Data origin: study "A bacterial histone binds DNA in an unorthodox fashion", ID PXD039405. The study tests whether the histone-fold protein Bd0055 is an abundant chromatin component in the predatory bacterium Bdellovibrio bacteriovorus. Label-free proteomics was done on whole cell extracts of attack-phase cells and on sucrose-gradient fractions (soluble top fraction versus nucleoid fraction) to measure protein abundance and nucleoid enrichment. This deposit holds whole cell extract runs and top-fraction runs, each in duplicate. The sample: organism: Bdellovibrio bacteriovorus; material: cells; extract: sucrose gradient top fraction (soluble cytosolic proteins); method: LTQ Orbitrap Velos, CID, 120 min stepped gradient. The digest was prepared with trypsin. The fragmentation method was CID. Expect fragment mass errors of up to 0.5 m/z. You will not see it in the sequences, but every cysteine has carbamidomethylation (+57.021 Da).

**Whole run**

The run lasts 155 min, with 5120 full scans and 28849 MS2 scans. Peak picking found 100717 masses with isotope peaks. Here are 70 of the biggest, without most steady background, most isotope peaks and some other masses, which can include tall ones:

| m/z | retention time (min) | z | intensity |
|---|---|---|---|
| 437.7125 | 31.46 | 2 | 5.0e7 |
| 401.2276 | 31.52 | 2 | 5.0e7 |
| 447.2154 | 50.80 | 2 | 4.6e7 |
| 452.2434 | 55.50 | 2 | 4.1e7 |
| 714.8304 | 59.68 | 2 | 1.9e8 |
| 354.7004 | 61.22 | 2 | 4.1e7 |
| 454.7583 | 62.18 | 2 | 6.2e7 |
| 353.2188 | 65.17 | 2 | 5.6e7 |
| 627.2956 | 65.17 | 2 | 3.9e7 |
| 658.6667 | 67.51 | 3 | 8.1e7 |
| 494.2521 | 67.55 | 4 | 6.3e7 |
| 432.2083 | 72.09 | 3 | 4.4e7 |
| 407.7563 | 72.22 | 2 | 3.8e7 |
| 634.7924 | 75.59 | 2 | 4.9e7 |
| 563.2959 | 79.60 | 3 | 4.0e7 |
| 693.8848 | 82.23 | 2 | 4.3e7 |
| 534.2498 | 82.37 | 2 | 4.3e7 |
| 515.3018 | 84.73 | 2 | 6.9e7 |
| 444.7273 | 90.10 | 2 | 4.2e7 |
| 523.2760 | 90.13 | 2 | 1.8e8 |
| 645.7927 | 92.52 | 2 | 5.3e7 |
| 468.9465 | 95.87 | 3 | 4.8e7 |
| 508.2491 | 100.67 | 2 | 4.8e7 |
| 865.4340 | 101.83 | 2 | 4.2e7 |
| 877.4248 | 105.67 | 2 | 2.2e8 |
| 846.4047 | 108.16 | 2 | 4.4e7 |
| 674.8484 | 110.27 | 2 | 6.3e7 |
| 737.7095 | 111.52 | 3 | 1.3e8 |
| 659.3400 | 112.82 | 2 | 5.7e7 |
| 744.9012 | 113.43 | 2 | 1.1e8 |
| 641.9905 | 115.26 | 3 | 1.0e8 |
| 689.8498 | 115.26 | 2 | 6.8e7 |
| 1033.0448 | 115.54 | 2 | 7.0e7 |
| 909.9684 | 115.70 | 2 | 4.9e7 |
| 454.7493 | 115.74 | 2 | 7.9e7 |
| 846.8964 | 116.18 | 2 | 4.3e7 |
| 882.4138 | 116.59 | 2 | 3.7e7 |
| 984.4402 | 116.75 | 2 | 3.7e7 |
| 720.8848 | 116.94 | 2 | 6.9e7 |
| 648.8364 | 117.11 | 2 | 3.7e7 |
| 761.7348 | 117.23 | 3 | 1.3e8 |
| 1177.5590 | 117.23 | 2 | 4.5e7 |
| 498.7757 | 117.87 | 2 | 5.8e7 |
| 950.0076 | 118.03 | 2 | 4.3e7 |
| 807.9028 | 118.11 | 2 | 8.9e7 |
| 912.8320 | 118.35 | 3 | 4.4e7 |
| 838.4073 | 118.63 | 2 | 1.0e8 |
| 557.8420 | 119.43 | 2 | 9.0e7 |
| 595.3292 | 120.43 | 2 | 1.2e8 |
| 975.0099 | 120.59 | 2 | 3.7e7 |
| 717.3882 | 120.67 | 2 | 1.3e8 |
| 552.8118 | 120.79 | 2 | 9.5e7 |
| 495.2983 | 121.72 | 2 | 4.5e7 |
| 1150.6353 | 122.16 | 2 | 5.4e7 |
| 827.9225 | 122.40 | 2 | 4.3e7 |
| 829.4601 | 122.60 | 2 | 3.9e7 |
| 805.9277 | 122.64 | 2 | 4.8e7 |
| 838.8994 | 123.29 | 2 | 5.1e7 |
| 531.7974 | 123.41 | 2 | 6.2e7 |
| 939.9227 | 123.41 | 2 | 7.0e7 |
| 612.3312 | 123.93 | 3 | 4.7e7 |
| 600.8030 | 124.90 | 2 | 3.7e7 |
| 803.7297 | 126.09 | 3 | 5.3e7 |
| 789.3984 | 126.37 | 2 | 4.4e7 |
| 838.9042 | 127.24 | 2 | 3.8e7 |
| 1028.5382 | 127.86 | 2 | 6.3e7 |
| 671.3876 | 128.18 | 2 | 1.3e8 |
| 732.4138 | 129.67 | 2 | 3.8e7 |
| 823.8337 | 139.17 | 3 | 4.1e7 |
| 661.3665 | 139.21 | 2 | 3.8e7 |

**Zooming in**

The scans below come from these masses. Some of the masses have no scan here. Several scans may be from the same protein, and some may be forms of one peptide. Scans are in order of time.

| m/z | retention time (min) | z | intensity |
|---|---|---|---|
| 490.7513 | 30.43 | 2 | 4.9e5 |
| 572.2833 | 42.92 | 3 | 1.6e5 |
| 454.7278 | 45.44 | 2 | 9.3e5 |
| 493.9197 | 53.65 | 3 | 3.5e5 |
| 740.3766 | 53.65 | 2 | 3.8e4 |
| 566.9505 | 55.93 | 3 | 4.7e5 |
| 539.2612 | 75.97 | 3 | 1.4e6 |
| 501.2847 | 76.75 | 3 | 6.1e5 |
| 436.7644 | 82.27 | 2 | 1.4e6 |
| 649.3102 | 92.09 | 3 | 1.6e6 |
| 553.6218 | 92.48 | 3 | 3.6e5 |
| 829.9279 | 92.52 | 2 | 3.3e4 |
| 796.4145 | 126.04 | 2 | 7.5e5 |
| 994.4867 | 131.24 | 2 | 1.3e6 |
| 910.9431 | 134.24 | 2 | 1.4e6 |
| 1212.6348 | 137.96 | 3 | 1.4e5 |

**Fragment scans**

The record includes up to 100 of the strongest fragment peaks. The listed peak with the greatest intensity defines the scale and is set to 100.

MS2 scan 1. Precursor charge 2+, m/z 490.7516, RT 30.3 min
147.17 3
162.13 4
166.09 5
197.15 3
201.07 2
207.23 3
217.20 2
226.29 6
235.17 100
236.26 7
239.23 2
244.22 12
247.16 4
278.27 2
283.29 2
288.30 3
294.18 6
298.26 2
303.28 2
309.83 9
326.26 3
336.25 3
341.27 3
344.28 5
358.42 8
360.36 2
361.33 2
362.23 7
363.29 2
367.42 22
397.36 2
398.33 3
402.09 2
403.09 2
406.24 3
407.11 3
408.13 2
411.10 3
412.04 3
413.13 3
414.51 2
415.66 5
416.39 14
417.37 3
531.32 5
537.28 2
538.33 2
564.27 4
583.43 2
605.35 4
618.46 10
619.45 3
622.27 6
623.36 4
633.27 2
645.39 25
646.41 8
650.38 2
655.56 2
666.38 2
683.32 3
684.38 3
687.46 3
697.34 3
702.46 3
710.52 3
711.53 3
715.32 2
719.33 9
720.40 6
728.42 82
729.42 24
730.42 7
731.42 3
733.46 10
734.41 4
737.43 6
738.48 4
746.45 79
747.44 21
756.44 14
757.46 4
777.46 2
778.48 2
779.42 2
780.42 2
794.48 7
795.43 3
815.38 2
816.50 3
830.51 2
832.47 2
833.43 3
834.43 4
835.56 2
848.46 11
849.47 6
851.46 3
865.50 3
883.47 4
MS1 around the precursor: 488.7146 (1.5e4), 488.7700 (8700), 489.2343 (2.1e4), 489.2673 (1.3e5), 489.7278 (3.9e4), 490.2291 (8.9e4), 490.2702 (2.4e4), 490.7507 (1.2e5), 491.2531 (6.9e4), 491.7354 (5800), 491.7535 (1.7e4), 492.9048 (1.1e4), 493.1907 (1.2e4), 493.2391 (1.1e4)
Proposed sequence: PHTWTNPK [0.98]
Source protein: Lipoprotein (Bd3070, Q6MIS8)
Annotation: 147.17 y1 | 207.23 a2 | 217.20 b2-18 | 235.17 b2 | 244.22 y2 | 336.25 b3 | 341.27 y3-17 | 605.35 b5-18 | 645.39 y5 | 646.41 y5 iso1 | 719.33 b6-18 | 728.42 y6-18 | 737.43 b6 | 746.45 y6 | 747.44 y6 iso1 | 816.50 b7-18 | 834.43 b7 | 835.56 b7 iso1 | 865.50 y7-18 | 883.47 y7

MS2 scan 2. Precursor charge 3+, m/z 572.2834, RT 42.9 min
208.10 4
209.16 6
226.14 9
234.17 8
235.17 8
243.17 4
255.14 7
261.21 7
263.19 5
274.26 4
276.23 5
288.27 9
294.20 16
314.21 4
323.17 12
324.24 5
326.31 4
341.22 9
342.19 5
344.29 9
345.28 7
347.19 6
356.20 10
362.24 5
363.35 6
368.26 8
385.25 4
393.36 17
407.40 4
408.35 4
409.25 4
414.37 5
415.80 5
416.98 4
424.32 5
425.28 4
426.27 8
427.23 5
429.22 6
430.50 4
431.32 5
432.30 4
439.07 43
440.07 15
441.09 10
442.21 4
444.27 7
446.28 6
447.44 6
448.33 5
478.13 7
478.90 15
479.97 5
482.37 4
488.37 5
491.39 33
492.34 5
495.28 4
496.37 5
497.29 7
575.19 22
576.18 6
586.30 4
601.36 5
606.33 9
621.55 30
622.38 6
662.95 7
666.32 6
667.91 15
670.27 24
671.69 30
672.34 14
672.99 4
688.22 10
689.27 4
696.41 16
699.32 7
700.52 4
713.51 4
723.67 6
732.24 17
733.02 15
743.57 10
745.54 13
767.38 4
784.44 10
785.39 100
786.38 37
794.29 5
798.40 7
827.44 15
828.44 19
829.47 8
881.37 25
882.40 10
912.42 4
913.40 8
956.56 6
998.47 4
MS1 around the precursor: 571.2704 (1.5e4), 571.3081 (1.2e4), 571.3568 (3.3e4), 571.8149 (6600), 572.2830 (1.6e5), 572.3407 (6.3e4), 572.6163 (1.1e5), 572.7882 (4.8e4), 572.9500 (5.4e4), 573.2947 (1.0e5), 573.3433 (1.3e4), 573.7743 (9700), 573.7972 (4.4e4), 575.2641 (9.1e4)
Proposed sequence: QPM[Oxidation]TVDNKPLPDESK [0.99]
Source protein: Lipoprotein (Bd3070, Q6MIS8)
Annotation: 226.14 b2 | 234.17 y2 | 288.27 y5(2+) | 356.20 b3-17 | 393.36 y7(2+) | 478.13 y4 | 491.39 y13-18(3+) | 575.19 y5 | 576.18 y5 iso1 | 621.55 y11(2+) | 667.91 b12-18(2+) | 670.27 b6-18 or y6-18 | 672.34 y12(2+) | 688.22 b6 or y6 | 745.54 y13(2+) | 785.39 y7 | 786.38 y7 iso1 | 913.40 y8

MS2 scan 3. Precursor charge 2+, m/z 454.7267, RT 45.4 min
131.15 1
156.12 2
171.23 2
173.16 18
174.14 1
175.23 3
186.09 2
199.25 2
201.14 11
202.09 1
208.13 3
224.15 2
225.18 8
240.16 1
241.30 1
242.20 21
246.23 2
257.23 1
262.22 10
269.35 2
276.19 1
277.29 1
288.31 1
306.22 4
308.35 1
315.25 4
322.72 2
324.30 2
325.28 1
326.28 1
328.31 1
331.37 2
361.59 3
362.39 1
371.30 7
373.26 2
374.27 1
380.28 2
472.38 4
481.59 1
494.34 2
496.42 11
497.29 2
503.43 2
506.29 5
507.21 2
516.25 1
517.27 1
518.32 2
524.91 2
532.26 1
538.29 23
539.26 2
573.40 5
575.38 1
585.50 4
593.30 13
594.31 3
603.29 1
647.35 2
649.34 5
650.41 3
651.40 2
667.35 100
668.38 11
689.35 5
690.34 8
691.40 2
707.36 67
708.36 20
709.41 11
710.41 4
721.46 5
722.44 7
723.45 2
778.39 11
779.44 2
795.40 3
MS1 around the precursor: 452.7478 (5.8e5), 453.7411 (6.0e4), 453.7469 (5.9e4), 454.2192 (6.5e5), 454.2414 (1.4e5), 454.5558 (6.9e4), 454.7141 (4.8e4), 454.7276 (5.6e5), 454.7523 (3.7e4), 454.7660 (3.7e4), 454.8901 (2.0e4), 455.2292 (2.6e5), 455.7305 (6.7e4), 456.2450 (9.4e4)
Proposed sequence: LQEFESR [0.99]
Source protein: Lipoprotein (Bd3070, Q6MIS8)
Annotation: 175.23 y1 | 224.15 b2-18 | 225.18 b2-17 | 242.20 b2 | 262.22 y2 | 371.30 b3 | 538.29 y4 | 539.26 y4 iso1 | 647.35 b5 | 649.34 y5-18 | 667.35 y5 | 668.38 y5 iso1 | 778.39 y6-17 | 779.44 y6-17 iso1 | 795.40 y6

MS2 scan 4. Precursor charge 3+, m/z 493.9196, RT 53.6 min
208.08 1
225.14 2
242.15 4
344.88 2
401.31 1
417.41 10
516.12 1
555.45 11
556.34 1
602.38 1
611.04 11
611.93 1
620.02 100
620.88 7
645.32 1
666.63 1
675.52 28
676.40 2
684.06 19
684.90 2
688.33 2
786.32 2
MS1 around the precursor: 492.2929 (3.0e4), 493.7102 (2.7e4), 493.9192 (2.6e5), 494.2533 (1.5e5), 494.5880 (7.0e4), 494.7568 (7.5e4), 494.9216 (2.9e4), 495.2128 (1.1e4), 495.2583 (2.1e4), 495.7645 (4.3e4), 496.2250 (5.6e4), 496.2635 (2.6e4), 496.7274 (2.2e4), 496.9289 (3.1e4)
Proposed sequence: LQEFESRNELSK [0.90]
Source protein: Lipoprotein (Bd3070, Q6MIS8)
Annotation: 225.14 b2-17 | 242.15 b2 | 417.41 y7(2+) | 555.45 y9(2+) | 611.04 y10-18(2+) | 620.02 y10(2+) | 684.06 y11(2+)

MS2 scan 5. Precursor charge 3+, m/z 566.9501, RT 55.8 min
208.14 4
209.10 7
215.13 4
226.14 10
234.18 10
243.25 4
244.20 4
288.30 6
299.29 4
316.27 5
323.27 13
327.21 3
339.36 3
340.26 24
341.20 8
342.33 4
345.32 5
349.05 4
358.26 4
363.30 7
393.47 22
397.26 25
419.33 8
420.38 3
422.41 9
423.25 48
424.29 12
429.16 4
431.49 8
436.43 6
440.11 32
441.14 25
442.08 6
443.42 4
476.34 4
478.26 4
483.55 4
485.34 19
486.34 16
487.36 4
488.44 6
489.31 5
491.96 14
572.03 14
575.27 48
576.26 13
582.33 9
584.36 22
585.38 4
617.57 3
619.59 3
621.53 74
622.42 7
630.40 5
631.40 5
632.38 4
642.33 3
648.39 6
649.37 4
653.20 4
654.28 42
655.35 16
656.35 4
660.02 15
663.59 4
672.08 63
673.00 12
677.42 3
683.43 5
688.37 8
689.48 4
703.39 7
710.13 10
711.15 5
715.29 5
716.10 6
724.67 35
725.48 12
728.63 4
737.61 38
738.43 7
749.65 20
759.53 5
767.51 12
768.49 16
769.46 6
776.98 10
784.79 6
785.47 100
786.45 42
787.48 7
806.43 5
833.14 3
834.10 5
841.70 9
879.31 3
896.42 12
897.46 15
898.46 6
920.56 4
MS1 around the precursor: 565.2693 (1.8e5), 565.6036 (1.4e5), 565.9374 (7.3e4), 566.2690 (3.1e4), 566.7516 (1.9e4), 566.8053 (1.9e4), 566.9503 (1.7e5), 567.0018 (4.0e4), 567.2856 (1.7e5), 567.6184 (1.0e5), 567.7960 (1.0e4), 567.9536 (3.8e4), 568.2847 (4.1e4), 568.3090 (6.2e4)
Compared with scan 2, the neutral mass is about 16.00 Da lighter. The peaks in common include that scan's b2, y2, y4, y5, y7, y7(2+), y11(2+) and y12(2+). Moved by the same mass, divided by the ion's charge: that scan's y13(2+) to 737.61.
Proposed sequence: QPMTVDNKPLPDESK [0.99]
Source protein: Lipoprotein (Bd3070, Q6MIS8)
Annotation: 226.14 b2 | 234.18 y2 | 363.30 y3 | 393.47 y7(2+) | 478.26 y4 | 572.03 y10(2+) | 575.27 y5 | 576.26 y5 iso1 | 621.53 y11(2+) | 654.28 b6-18 | 660.02 b12-18(2+) | 672.08 y12(2+) | 688.37 y6 | 689.48 y6 iso1 | 724.67 b13-18(2+) | 737.61 y13(2+) | 776.98 b14(2+) or y14-18(2+) | 785.47 y7 | 896.42 b8-18 or y8-17

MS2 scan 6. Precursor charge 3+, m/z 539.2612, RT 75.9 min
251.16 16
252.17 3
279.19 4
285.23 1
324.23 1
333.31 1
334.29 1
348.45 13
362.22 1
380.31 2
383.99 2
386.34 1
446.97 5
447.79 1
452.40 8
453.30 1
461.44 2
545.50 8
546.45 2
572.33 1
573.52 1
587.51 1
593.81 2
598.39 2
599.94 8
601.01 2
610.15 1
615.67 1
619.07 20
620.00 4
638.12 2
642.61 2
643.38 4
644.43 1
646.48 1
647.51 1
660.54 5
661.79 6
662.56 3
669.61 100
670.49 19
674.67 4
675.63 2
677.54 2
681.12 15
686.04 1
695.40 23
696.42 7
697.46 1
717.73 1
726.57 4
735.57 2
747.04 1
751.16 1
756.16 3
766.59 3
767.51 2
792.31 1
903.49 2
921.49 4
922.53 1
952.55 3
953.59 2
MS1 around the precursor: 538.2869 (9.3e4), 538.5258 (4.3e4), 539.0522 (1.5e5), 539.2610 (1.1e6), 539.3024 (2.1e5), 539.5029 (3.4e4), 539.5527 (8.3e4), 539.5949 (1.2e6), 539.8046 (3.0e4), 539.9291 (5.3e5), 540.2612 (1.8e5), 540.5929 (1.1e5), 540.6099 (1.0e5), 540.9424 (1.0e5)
Proposed sequence: DYTFHWAPQHSVK [0.99]
Source protein: Lipoprotein (Bd3070, Q6MIS8)
Annotation: 251.16 a2 | 279.19 b2 | 348.45 y6(2+) | 380.31 b3 | 461.44 b7(2+) | 545.50 y9(2+) | 619.07 y10(2+) | 660.54 y11-18(2+) | 669.61 y11(2+) | 695.40 y6 | 696.42 y6 iso1 | 726.57 b12-18(2+) | 735.57 b12(2+) | 766.59 y7 | 767.51 y7 iso1 | 921.49 b7 | 922.53 b7 iso1 | 952.55 y8 | 953.59 y8 iso1

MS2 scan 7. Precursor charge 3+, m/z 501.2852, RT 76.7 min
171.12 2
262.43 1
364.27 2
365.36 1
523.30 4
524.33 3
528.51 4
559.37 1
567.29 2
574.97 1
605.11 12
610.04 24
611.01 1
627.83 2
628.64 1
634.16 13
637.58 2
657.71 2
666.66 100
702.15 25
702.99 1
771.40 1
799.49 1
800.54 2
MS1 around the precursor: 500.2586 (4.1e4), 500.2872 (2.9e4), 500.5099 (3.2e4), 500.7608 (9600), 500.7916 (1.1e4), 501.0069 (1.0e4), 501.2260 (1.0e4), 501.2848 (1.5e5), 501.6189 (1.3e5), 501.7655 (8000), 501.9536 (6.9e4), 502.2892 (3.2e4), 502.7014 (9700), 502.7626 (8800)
Proposed sequence: VALYRQPDEVLAK [0.99]
Source protein: Lipoprotein (Bd3070, Q6MIS8)
Annotation: 610.04 y10(2+) | 634.16 b11-18(2+) | 666.66 y11(2+) | 702.15 y12(2+)

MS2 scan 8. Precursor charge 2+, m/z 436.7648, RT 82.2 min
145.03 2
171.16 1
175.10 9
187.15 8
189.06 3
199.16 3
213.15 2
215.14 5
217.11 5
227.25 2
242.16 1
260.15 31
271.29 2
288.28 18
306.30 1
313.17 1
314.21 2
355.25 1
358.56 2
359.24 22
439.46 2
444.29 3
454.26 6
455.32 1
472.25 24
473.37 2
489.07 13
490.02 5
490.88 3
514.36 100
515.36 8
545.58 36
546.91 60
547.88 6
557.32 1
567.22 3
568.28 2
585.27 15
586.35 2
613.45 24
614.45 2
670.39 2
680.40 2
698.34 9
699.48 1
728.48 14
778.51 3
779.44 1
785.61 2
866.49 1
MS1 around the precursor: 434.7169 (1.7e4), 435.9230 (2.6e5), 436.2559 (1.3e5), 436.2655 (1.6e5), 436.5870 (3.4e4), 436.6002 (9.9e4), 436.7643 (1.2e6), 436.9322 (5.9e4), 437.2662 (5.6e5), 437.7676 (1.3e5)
Proposed sequence: SGDVLLIR [0.99]
Source protein: Lipoprotein (Bd3070, Q6MIS8)
Annotation: 145.03 b2 | 175.10 y1 | 260.15 b3 | 288.28 y2 | 359.24 b4 | 444.29 a5 | 454.26 b5-18 | 455.32 b5-18 iso1 | 472.25 b5 | 473.37 b5 iso1 | 514.36 y4 | 515.36 y4 iso1 | 567.22 b6-18 | 585.27 b6 | 586.35 b6 iso1 | 613.45 y5 | 614.45 y5 iso1 | 680.40 b7-18 | 698.34 b7 | 699.48 b7 iso1 | 728.48 y6 | 785.61 y7

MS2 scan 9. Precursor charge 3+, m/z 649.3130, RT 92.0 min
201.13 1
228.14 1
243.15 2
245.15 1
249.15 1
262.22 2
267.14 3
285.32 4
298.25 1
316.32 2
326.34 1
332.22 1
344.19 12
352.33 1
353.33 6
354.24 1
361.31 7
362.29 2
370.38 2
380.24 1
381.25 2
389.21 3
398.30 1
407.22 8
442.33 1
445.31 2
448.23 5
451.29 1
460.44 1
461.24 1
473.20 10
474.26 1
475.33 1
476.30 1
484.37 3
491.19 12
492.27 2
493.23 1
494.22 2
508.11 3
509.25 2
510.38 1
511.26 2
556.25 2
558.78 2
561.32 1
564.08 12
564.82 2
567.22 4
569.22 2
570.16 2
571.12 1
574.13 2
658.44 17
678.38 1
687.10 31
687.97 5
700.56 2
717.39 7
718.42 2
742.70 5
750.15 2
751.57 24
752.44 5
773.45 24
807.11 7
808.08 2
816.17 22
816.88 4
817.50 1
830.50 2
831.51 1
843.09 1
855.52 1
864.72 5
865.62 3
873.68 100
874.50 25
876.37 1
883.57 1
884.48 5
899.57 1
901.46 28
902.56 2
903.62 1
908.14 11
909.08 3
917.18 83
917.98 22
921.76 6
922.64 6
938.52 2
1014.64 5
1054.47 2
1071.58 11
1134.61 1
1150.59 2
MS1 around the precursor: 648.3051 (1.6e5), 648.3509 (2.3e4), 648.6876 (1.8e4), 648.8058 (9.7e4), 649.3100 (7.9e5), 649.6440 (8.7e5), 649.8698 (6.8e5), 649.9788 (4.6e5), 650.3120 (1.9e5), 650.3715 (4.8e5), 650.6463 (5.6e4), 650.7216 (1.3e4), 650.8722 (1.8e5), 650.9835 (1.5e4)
Proposed sequence: ISDEEGNFSHLAVVGEDK [0.99]
Source protein: Lipoprotein (Bd3070, Q6MIS8)
Annotation: 448.23 y4 | 484.37 y9(2+) | 558.78 b10(2+) | 574.13 b5 | 658.44 y12(2+) | 687.10 y13(2+) | 717.39 y7 | 718.42 y7 iso1 | 751.57 y14(2+) | 816.17 y15(2+) | 830.50 y8 | 831.51 y8 iso1 | 873.68 y16(2+) | 908.14 y17-18(2+) | 917.18 y17(2+)

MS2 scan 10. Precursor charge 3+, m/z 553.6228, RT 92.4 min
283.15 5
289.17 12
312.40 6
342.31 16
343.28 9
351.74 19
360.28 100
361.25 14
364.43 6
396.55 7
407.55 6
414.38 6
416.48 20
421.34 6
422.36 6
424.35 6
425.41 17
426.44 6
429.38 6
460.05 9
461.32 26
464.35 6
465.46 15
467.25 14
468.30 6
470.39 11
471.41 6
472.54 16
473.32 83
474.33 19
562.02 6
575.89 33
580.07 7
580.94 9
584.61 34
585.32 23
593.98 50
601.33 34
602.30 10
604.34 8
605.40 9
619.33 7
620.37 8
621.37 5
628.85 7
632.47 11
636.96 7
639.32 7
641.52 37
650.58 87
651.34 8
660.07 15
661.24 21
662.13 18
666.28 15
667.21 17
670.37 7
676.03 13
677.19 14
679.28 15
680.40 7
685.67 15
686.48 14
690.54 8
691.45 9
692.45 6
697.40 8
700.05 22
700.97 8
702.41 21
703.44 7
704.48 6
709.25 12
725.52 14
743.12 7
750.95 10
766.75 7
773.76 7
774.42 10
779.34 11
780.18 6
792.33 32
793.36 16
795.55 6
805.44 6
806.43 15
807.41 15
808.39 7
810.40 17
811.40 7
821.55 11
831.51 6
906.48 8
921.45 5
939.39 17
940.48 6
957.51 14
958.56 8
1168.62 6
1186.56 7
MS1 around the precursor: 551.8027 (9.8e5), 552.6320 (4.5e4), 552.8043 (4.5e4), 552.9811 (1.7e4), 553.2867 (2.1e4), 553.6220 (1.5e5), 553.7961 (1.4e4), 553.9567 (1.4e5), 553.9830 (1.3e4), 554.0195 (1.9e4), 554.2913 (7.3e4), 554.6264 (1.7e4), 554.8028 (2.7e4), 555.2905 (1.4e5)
Proposed sequence: ELSHTEIFTQIANR [0.99]
Source protein: Predicted hydrolase of the HAD superfamily (Bd3427, Q6MHV7)
Annotation: 289.17 y2 | 351.74 y6(2+) | 360.28 y3 | 361.25 y3 iso1 | 425.41 y7(2+) | 467.25 b4 | 468.30 b4 iso1 | 470.39 b8-18(2+) | 473.32 y4 | 474.33 y4 iso1 | 593.98 b10(2+) | 601.33 y5 | 602.30 y5 iso1 | 641.52 b11-18(2+) | 650.58 b11(2+) | 697.40 b6 | 700.05 y12-18(2+) | 702.41 y6 | 703.44 y6 iso1 | 743.12 b13(2+) | 810.40 b7 | 811.40 b7 iso1 | 831.51 y7-18 | 957.51 b8 | 958.56 b8 iso1 | 1168.62 b10-18 | 1186.56 b10

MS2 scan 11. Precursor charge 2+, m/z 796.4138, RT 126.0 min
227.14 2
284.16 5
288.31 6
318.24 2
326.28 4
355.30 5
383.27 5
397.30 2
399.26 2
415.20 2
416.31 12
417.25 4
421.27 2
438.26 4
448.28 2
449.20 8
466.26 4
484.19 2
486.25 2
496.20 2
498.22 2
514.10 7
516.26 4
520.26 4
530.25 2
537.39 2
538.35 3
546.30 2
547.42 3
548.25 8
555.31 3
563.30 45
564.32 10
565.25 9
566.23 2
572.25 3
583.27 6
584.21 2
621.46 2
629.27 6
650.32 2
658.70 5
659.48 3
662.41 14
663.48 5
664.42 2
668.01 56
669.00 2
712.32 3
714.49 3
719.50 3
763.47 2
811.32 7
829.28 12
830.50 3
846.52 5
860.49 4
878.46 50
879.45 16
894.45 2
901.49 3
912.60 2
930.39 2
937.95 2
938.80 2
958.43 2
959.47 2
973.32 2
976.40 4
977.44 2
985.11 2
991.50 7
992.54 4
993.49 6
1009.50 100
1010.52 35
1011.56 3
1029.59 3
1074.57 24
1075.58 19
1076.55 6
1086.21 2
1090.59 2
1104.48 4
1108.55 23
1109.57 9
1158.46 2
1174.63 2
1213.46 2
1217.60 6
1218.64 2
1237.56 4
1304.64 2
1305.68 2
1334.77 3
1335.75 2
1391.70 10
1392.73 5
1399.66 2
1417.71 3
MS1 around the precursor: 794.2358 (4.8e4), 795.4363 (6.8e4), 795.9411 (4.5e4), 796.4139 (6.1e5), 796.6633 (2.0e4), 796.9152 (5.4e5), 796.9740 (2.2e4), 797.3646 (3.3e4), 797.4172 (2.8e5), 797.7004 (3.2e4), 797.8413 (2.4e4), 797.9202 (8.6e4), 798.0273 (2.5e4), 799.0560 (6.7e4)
Proposed sequence: SIGPEVMDTVFQIR [0.99]
Source protein: Lipoprotein (Bd3070, Q6MIS8)
Annotation: 288.31 y2 | 355.30 b4 | 416.31 y3 | 417.25 y3 iso1 | 466.26 b5-18 | 484.19 b5 | 555.31 a6 | 563.30 y4 | 564.32 y4 iso1 | 583.27 b6 | 584.21 b6 iso1 | 662.41 y5 | 663.48 y5 iso1 | 668.01 y11(2+) | 763.47 y6 | 811.32 b8-18 | 829.28 b8 | 860.49 y7-18 | 878.46 y7 | 879.45 y7 iso1 | 930.39 b9 | 991.50 y8-18 | 1009.50 y8 | 1010.52 y8 iso1 | 1029.59 b10 | 1090.59 y9-18 | 1108.55 y9 | 1109.57 y9 iso1 | 1158.46 b11-18 | 1237.56 y10 | 1304.64 b12 | 1305.68 b12 iso1 | 1334.77 y11 | 1335.75 y11 iso1 | 1391.70 y12 | 1392.73 y12 iso1 | 1399.66 b13-18 | 1417.71 b13

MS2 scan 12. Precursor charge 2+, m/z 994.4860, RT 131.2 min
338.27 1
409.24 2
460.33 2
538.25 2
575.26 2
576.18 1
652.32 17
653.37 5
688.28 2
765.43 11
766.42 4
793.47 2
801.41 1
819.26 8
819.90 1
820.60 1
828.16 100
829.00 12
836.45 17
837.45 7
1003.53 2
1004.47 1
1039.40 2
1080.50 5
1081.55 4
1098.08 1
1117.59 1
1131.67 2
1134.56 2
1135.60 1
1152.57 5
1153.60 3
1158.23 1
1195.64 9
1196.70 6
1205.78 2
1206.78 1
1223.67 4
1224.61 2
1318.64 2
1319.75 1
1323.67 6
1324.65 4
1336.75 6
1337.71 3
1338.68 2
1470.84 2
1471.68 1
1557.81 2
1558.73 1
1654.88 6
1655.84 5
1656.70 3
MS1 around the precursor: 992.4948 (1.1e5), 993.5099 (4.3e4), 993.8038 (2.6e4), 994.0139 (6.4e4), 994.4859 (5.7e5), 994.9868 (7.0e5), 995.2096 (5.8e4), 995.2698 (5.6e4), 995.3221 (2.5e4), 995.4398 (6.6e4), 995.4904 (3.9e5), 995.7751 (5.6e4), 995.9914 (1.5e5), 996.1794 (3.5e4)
Proposed sequence: GYLPSFQDMLAINEAYR [0.99]
Source protein: Lipoprotein (Bd3070, Q6MIS8)
Annotation: 409.24 y3 | 538.25 y4 | 652.32 y5 | 653.37 y5 iso1 | 765.43 y6 | 766.42 y6 iso1 | 793.47 b7 | 828.16 y14(2+) | 836.45 y7 | 837.45 y7 iso1 | 1039.40 b9 | 1080.50 y9 | 1134.56 b10-18 | 1152.57 b10 | 1153.60 b10 iso1 | 1195.64 y10 | 1196.70 y10 iso1 | 1223.67 b11 | 1224.61 b11 iso1 | 1318.64 b12-18 | 1323.67 y11 | 1324.65 y11 iso1 | 1336.75 b12 | 1337.71 b12 iso1 | 1470.84 y12 | 1471.68 y12 iso1 | 1654.88 y14 | 1655.84 y14 iso1

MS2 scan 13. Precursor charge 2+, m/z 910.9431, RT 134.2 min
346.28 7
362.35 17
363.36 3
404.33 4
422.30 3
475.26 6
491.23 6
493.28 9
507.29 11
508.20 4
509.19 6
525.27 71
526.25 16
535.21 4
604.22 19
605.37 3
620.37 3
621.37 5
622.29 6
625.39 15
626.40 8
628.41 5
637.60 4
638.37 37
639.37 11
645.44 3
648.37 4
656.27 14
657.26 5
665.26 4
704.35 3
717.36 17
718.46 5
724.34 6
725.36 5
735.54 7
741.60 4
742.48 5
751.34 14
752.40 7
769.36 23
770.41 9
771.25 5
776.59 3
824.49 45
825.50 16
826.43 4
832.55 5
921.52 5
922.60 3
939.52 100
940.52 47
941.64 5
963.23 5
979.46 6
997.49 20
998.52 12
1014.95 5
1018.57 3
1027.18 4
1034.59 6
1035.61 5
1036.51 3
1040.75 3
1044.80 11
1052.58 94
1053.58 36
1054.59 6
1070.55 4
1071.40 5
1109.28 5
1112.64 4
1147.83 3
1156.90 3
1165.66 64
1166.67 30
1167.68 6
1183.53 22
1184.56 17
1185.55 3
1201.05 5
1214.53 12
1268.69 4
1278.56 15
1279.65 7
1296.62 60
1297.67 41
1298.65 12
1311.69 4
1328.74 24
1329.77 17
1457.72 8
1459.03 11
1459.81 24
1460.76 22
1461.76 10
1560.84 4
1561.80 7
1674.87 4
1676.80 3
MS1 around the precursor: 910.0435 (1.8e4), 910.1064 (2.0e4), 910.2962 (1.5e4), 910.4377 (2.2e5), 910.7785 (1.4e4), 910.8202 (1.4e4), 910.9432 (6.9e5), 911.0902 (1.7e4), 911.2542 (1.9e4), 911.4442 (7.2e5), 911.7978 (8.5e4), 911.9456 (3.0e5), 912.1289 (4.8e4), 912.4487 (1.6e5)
Proposed sequence: FSEEYLLDWLYTNK [0.99]
Source protein: Lipoprotein (Bd3070, Q6MIS8)
Annotation: 346.28 b3-18 | 362.35 y3 | 363.36 y3 iso1 | 475.26 b4-18 | 493.28 b4 | 507.29 y4-18 | 525.27 y4 | 526.25 y4 iso1 | 620.37 y5-18 | 621.37 y5-17 | 638.37 y5 | 639.37 y5 iso1 | 656.27 b5 | 657.26 b5 iso1 | 751.34 b6-18 | 769.36 b6 | 770.41 b6 iso1 | 824.49 y6 | 825.50 y6 iso1 | 921.52 y7-18 | 922.60 y7-18 iso1 | 939.52 y7 | 940.52 y7 iso1 | 979.46 b8-18 | 997.49 b8 | 998.52 b8 iso1 | 1034.59 y8-18 | 1052.58 y8 | 1053.58 y8 iso1 | 1165.66 y9 | 1166.67 y9 iso1 | 1183.53 b9 | 1184.56 b9 iso1 | 1268.69 a10 | 1278.56 b10-18 | 1279.65 b10-18 iso1 | 1296.62 b10 | 1297.67 b10 iso1 | 1311.69 y10-17 | 1328.74 y10 | 1329.77 y10 iso1 | 1457.72 y11 | 1459.81 b11 | 1460.76 b11 iso1 | 1560.84 b12 | 1674.87 b13

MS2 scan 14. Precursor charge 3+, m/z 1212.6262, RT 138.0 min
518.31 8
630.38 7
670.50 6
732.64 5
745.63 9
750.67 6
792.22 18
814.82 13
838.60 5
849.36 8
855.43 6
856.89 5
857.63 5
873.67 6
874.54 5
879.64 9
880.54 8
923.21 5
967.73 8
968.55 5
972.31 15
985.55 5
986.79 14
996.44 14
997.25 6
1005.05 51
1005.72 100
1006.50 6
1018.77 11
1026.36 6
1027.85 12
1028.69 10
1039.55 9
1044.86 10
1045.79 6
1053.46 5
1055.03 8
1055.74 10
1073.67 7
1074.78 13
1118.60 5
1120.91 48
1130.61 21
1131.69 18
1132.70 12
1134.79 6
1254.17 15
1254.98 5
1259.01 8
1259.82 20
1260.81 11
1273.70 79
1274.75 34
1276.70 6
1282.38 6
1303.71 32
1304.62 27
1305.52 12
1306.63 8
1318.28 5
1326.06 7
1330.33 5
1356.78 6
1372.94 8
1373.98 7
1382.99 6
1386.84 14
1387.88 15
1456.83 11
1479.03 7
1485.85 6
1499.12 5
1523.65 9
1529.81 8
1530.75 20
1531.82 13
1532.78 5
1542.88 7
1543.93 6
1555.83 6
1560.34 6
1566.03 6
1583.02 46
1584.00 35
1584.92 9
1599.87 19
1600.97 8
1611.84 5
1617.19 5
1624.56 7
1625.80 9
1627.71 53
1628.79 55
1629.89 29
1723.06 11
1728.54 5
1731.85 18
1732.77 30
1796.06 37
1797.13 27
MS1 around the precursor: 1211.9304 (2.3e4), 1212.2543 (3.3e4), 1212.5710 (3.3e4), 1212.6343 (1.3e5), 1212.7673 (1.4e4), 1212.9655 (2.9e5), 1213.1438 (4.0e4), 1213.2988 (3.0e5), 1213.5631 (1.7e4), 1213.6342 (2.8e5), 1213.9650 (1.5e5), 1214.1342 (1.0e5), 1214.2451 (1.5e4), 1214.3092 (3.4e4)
Proposed sequence: AIHDALEEFYNPQVPESLPLLEGSLQNLETLR [0.99]
Source protein: Predicted hydrolase of the HAD superfamily (Bd3427, Q6MHV7)
Annotation: 518.31 y4 | 745.63 y6 | 750.67 b7 | 792.22 y14(2+) | 814.82 b14(2+) | 873.67 y7 | 879.64 b8 | 986.79 y8 | 1005.05 y18(2+) | 1018.77 b18-18(2+) | 1027.85 b18(2+) | 1055.74 y9-18 | 1073.67 y9 | 1130.61 y10 | 1131.69 y10 iso1 | 1259.82 y11 | 1260.81 y11 iso1 | 1282.38 b23(2+) | 1303.71 b11 | 1304.62 b11 iso1 | 1372.94 y12 | 1373.98 y12 iso1 | 1485.85 y13 | 1566.03 y14-17 | 1583.02 y14 | 1584.00 y14 iso1 | 1599.87 a14 | 1624.56 b29(2+) | 1627.71 b14 | 1628.79 b14 iso1 | 1731.85 b31(2+)

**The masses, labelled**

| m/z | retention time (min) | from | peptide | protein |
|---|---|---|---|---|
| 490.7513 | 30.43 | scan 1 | PHTWTNPK | Lipoprotein (Q6MIS8) |
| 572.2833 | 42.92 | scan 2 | QPM[Oxidation]TVDNKPLPDESK | Lipoprotein (Q6MIS8) |
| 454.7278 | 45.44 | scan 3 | LQEFESR | Lipoprotein (Q6MIS8) |
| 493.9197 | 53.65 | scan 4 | LQEFESRNELSK | Lipoprotein (Q6MIS8) |
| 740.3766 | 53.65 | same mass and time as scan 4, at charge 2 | LQEFESRNELSK | Lipoprotein (Q6MIS8) |
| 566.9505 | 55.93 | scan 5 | QPMTVDNKPLPDESK | Lipoprotein (Q6MIS8) |
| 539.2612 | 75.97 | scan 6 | DYTFHWAPQHSVK | Lipoprotein (Q6MIS8) |
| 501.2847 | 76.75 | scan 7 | VALYRQPDEVLAK | Lipoprotein (Q6MIS8) |
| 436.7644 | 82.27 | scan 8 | SGDVLLIR | Lipoprotein (Q6MIS8) |
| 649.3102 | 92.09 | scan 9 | ISDEEGNFSHLAVVGEDK | Lipoprotein (Q6MIS8) |
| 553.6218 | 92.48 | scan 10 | ELSHTEIFTQIANR | Predicted hydrolase of the HAD superfamily (Q6MHV7) |
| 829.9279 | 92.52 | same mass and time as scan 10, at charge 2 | ELSHTEIFTQIANR | Predicted hydrolase of the HAD superfamily (Q6MHV7) |
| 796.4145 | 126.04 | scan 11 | SIGPEVMDTVFQIR | Lipoprotein (Q6MIS8) |
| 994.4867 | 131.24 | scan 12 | GYLPSFQDMLAINEAYR | Lipoprotein (Q6MIS8) |
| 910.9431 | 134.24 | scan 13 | FSEEYLLDWLYTNK | Lipoprotein (Q6MIS8) |
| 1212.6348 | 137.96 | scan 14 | AIHDALEEFYNPQVPESLPLLEGSLQNLETLR | Predicted hydrolase of the HAD superfamily (Q6MHV7) |

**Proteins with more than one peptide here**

- Scans 1, 2, 3, 4, 5, 6, 7, 8, 9, 11, 12 and 13: 11 peptides of Lipoprotein (Bd3070, Q6MIS8). These scans cover residues 93-106, 113-124, 139-152, 167-174, 182-189, 201-218, 249-261, 386-398, 453-469 and 482-496 of its 509 residues.
- Scans 10 and 14: 2 peptides of Predicted hydrolase of the HAD superfamily (Bd3427, Q6MHV7). These scans cover residues 56-69 and 78-109 of its 227 residues.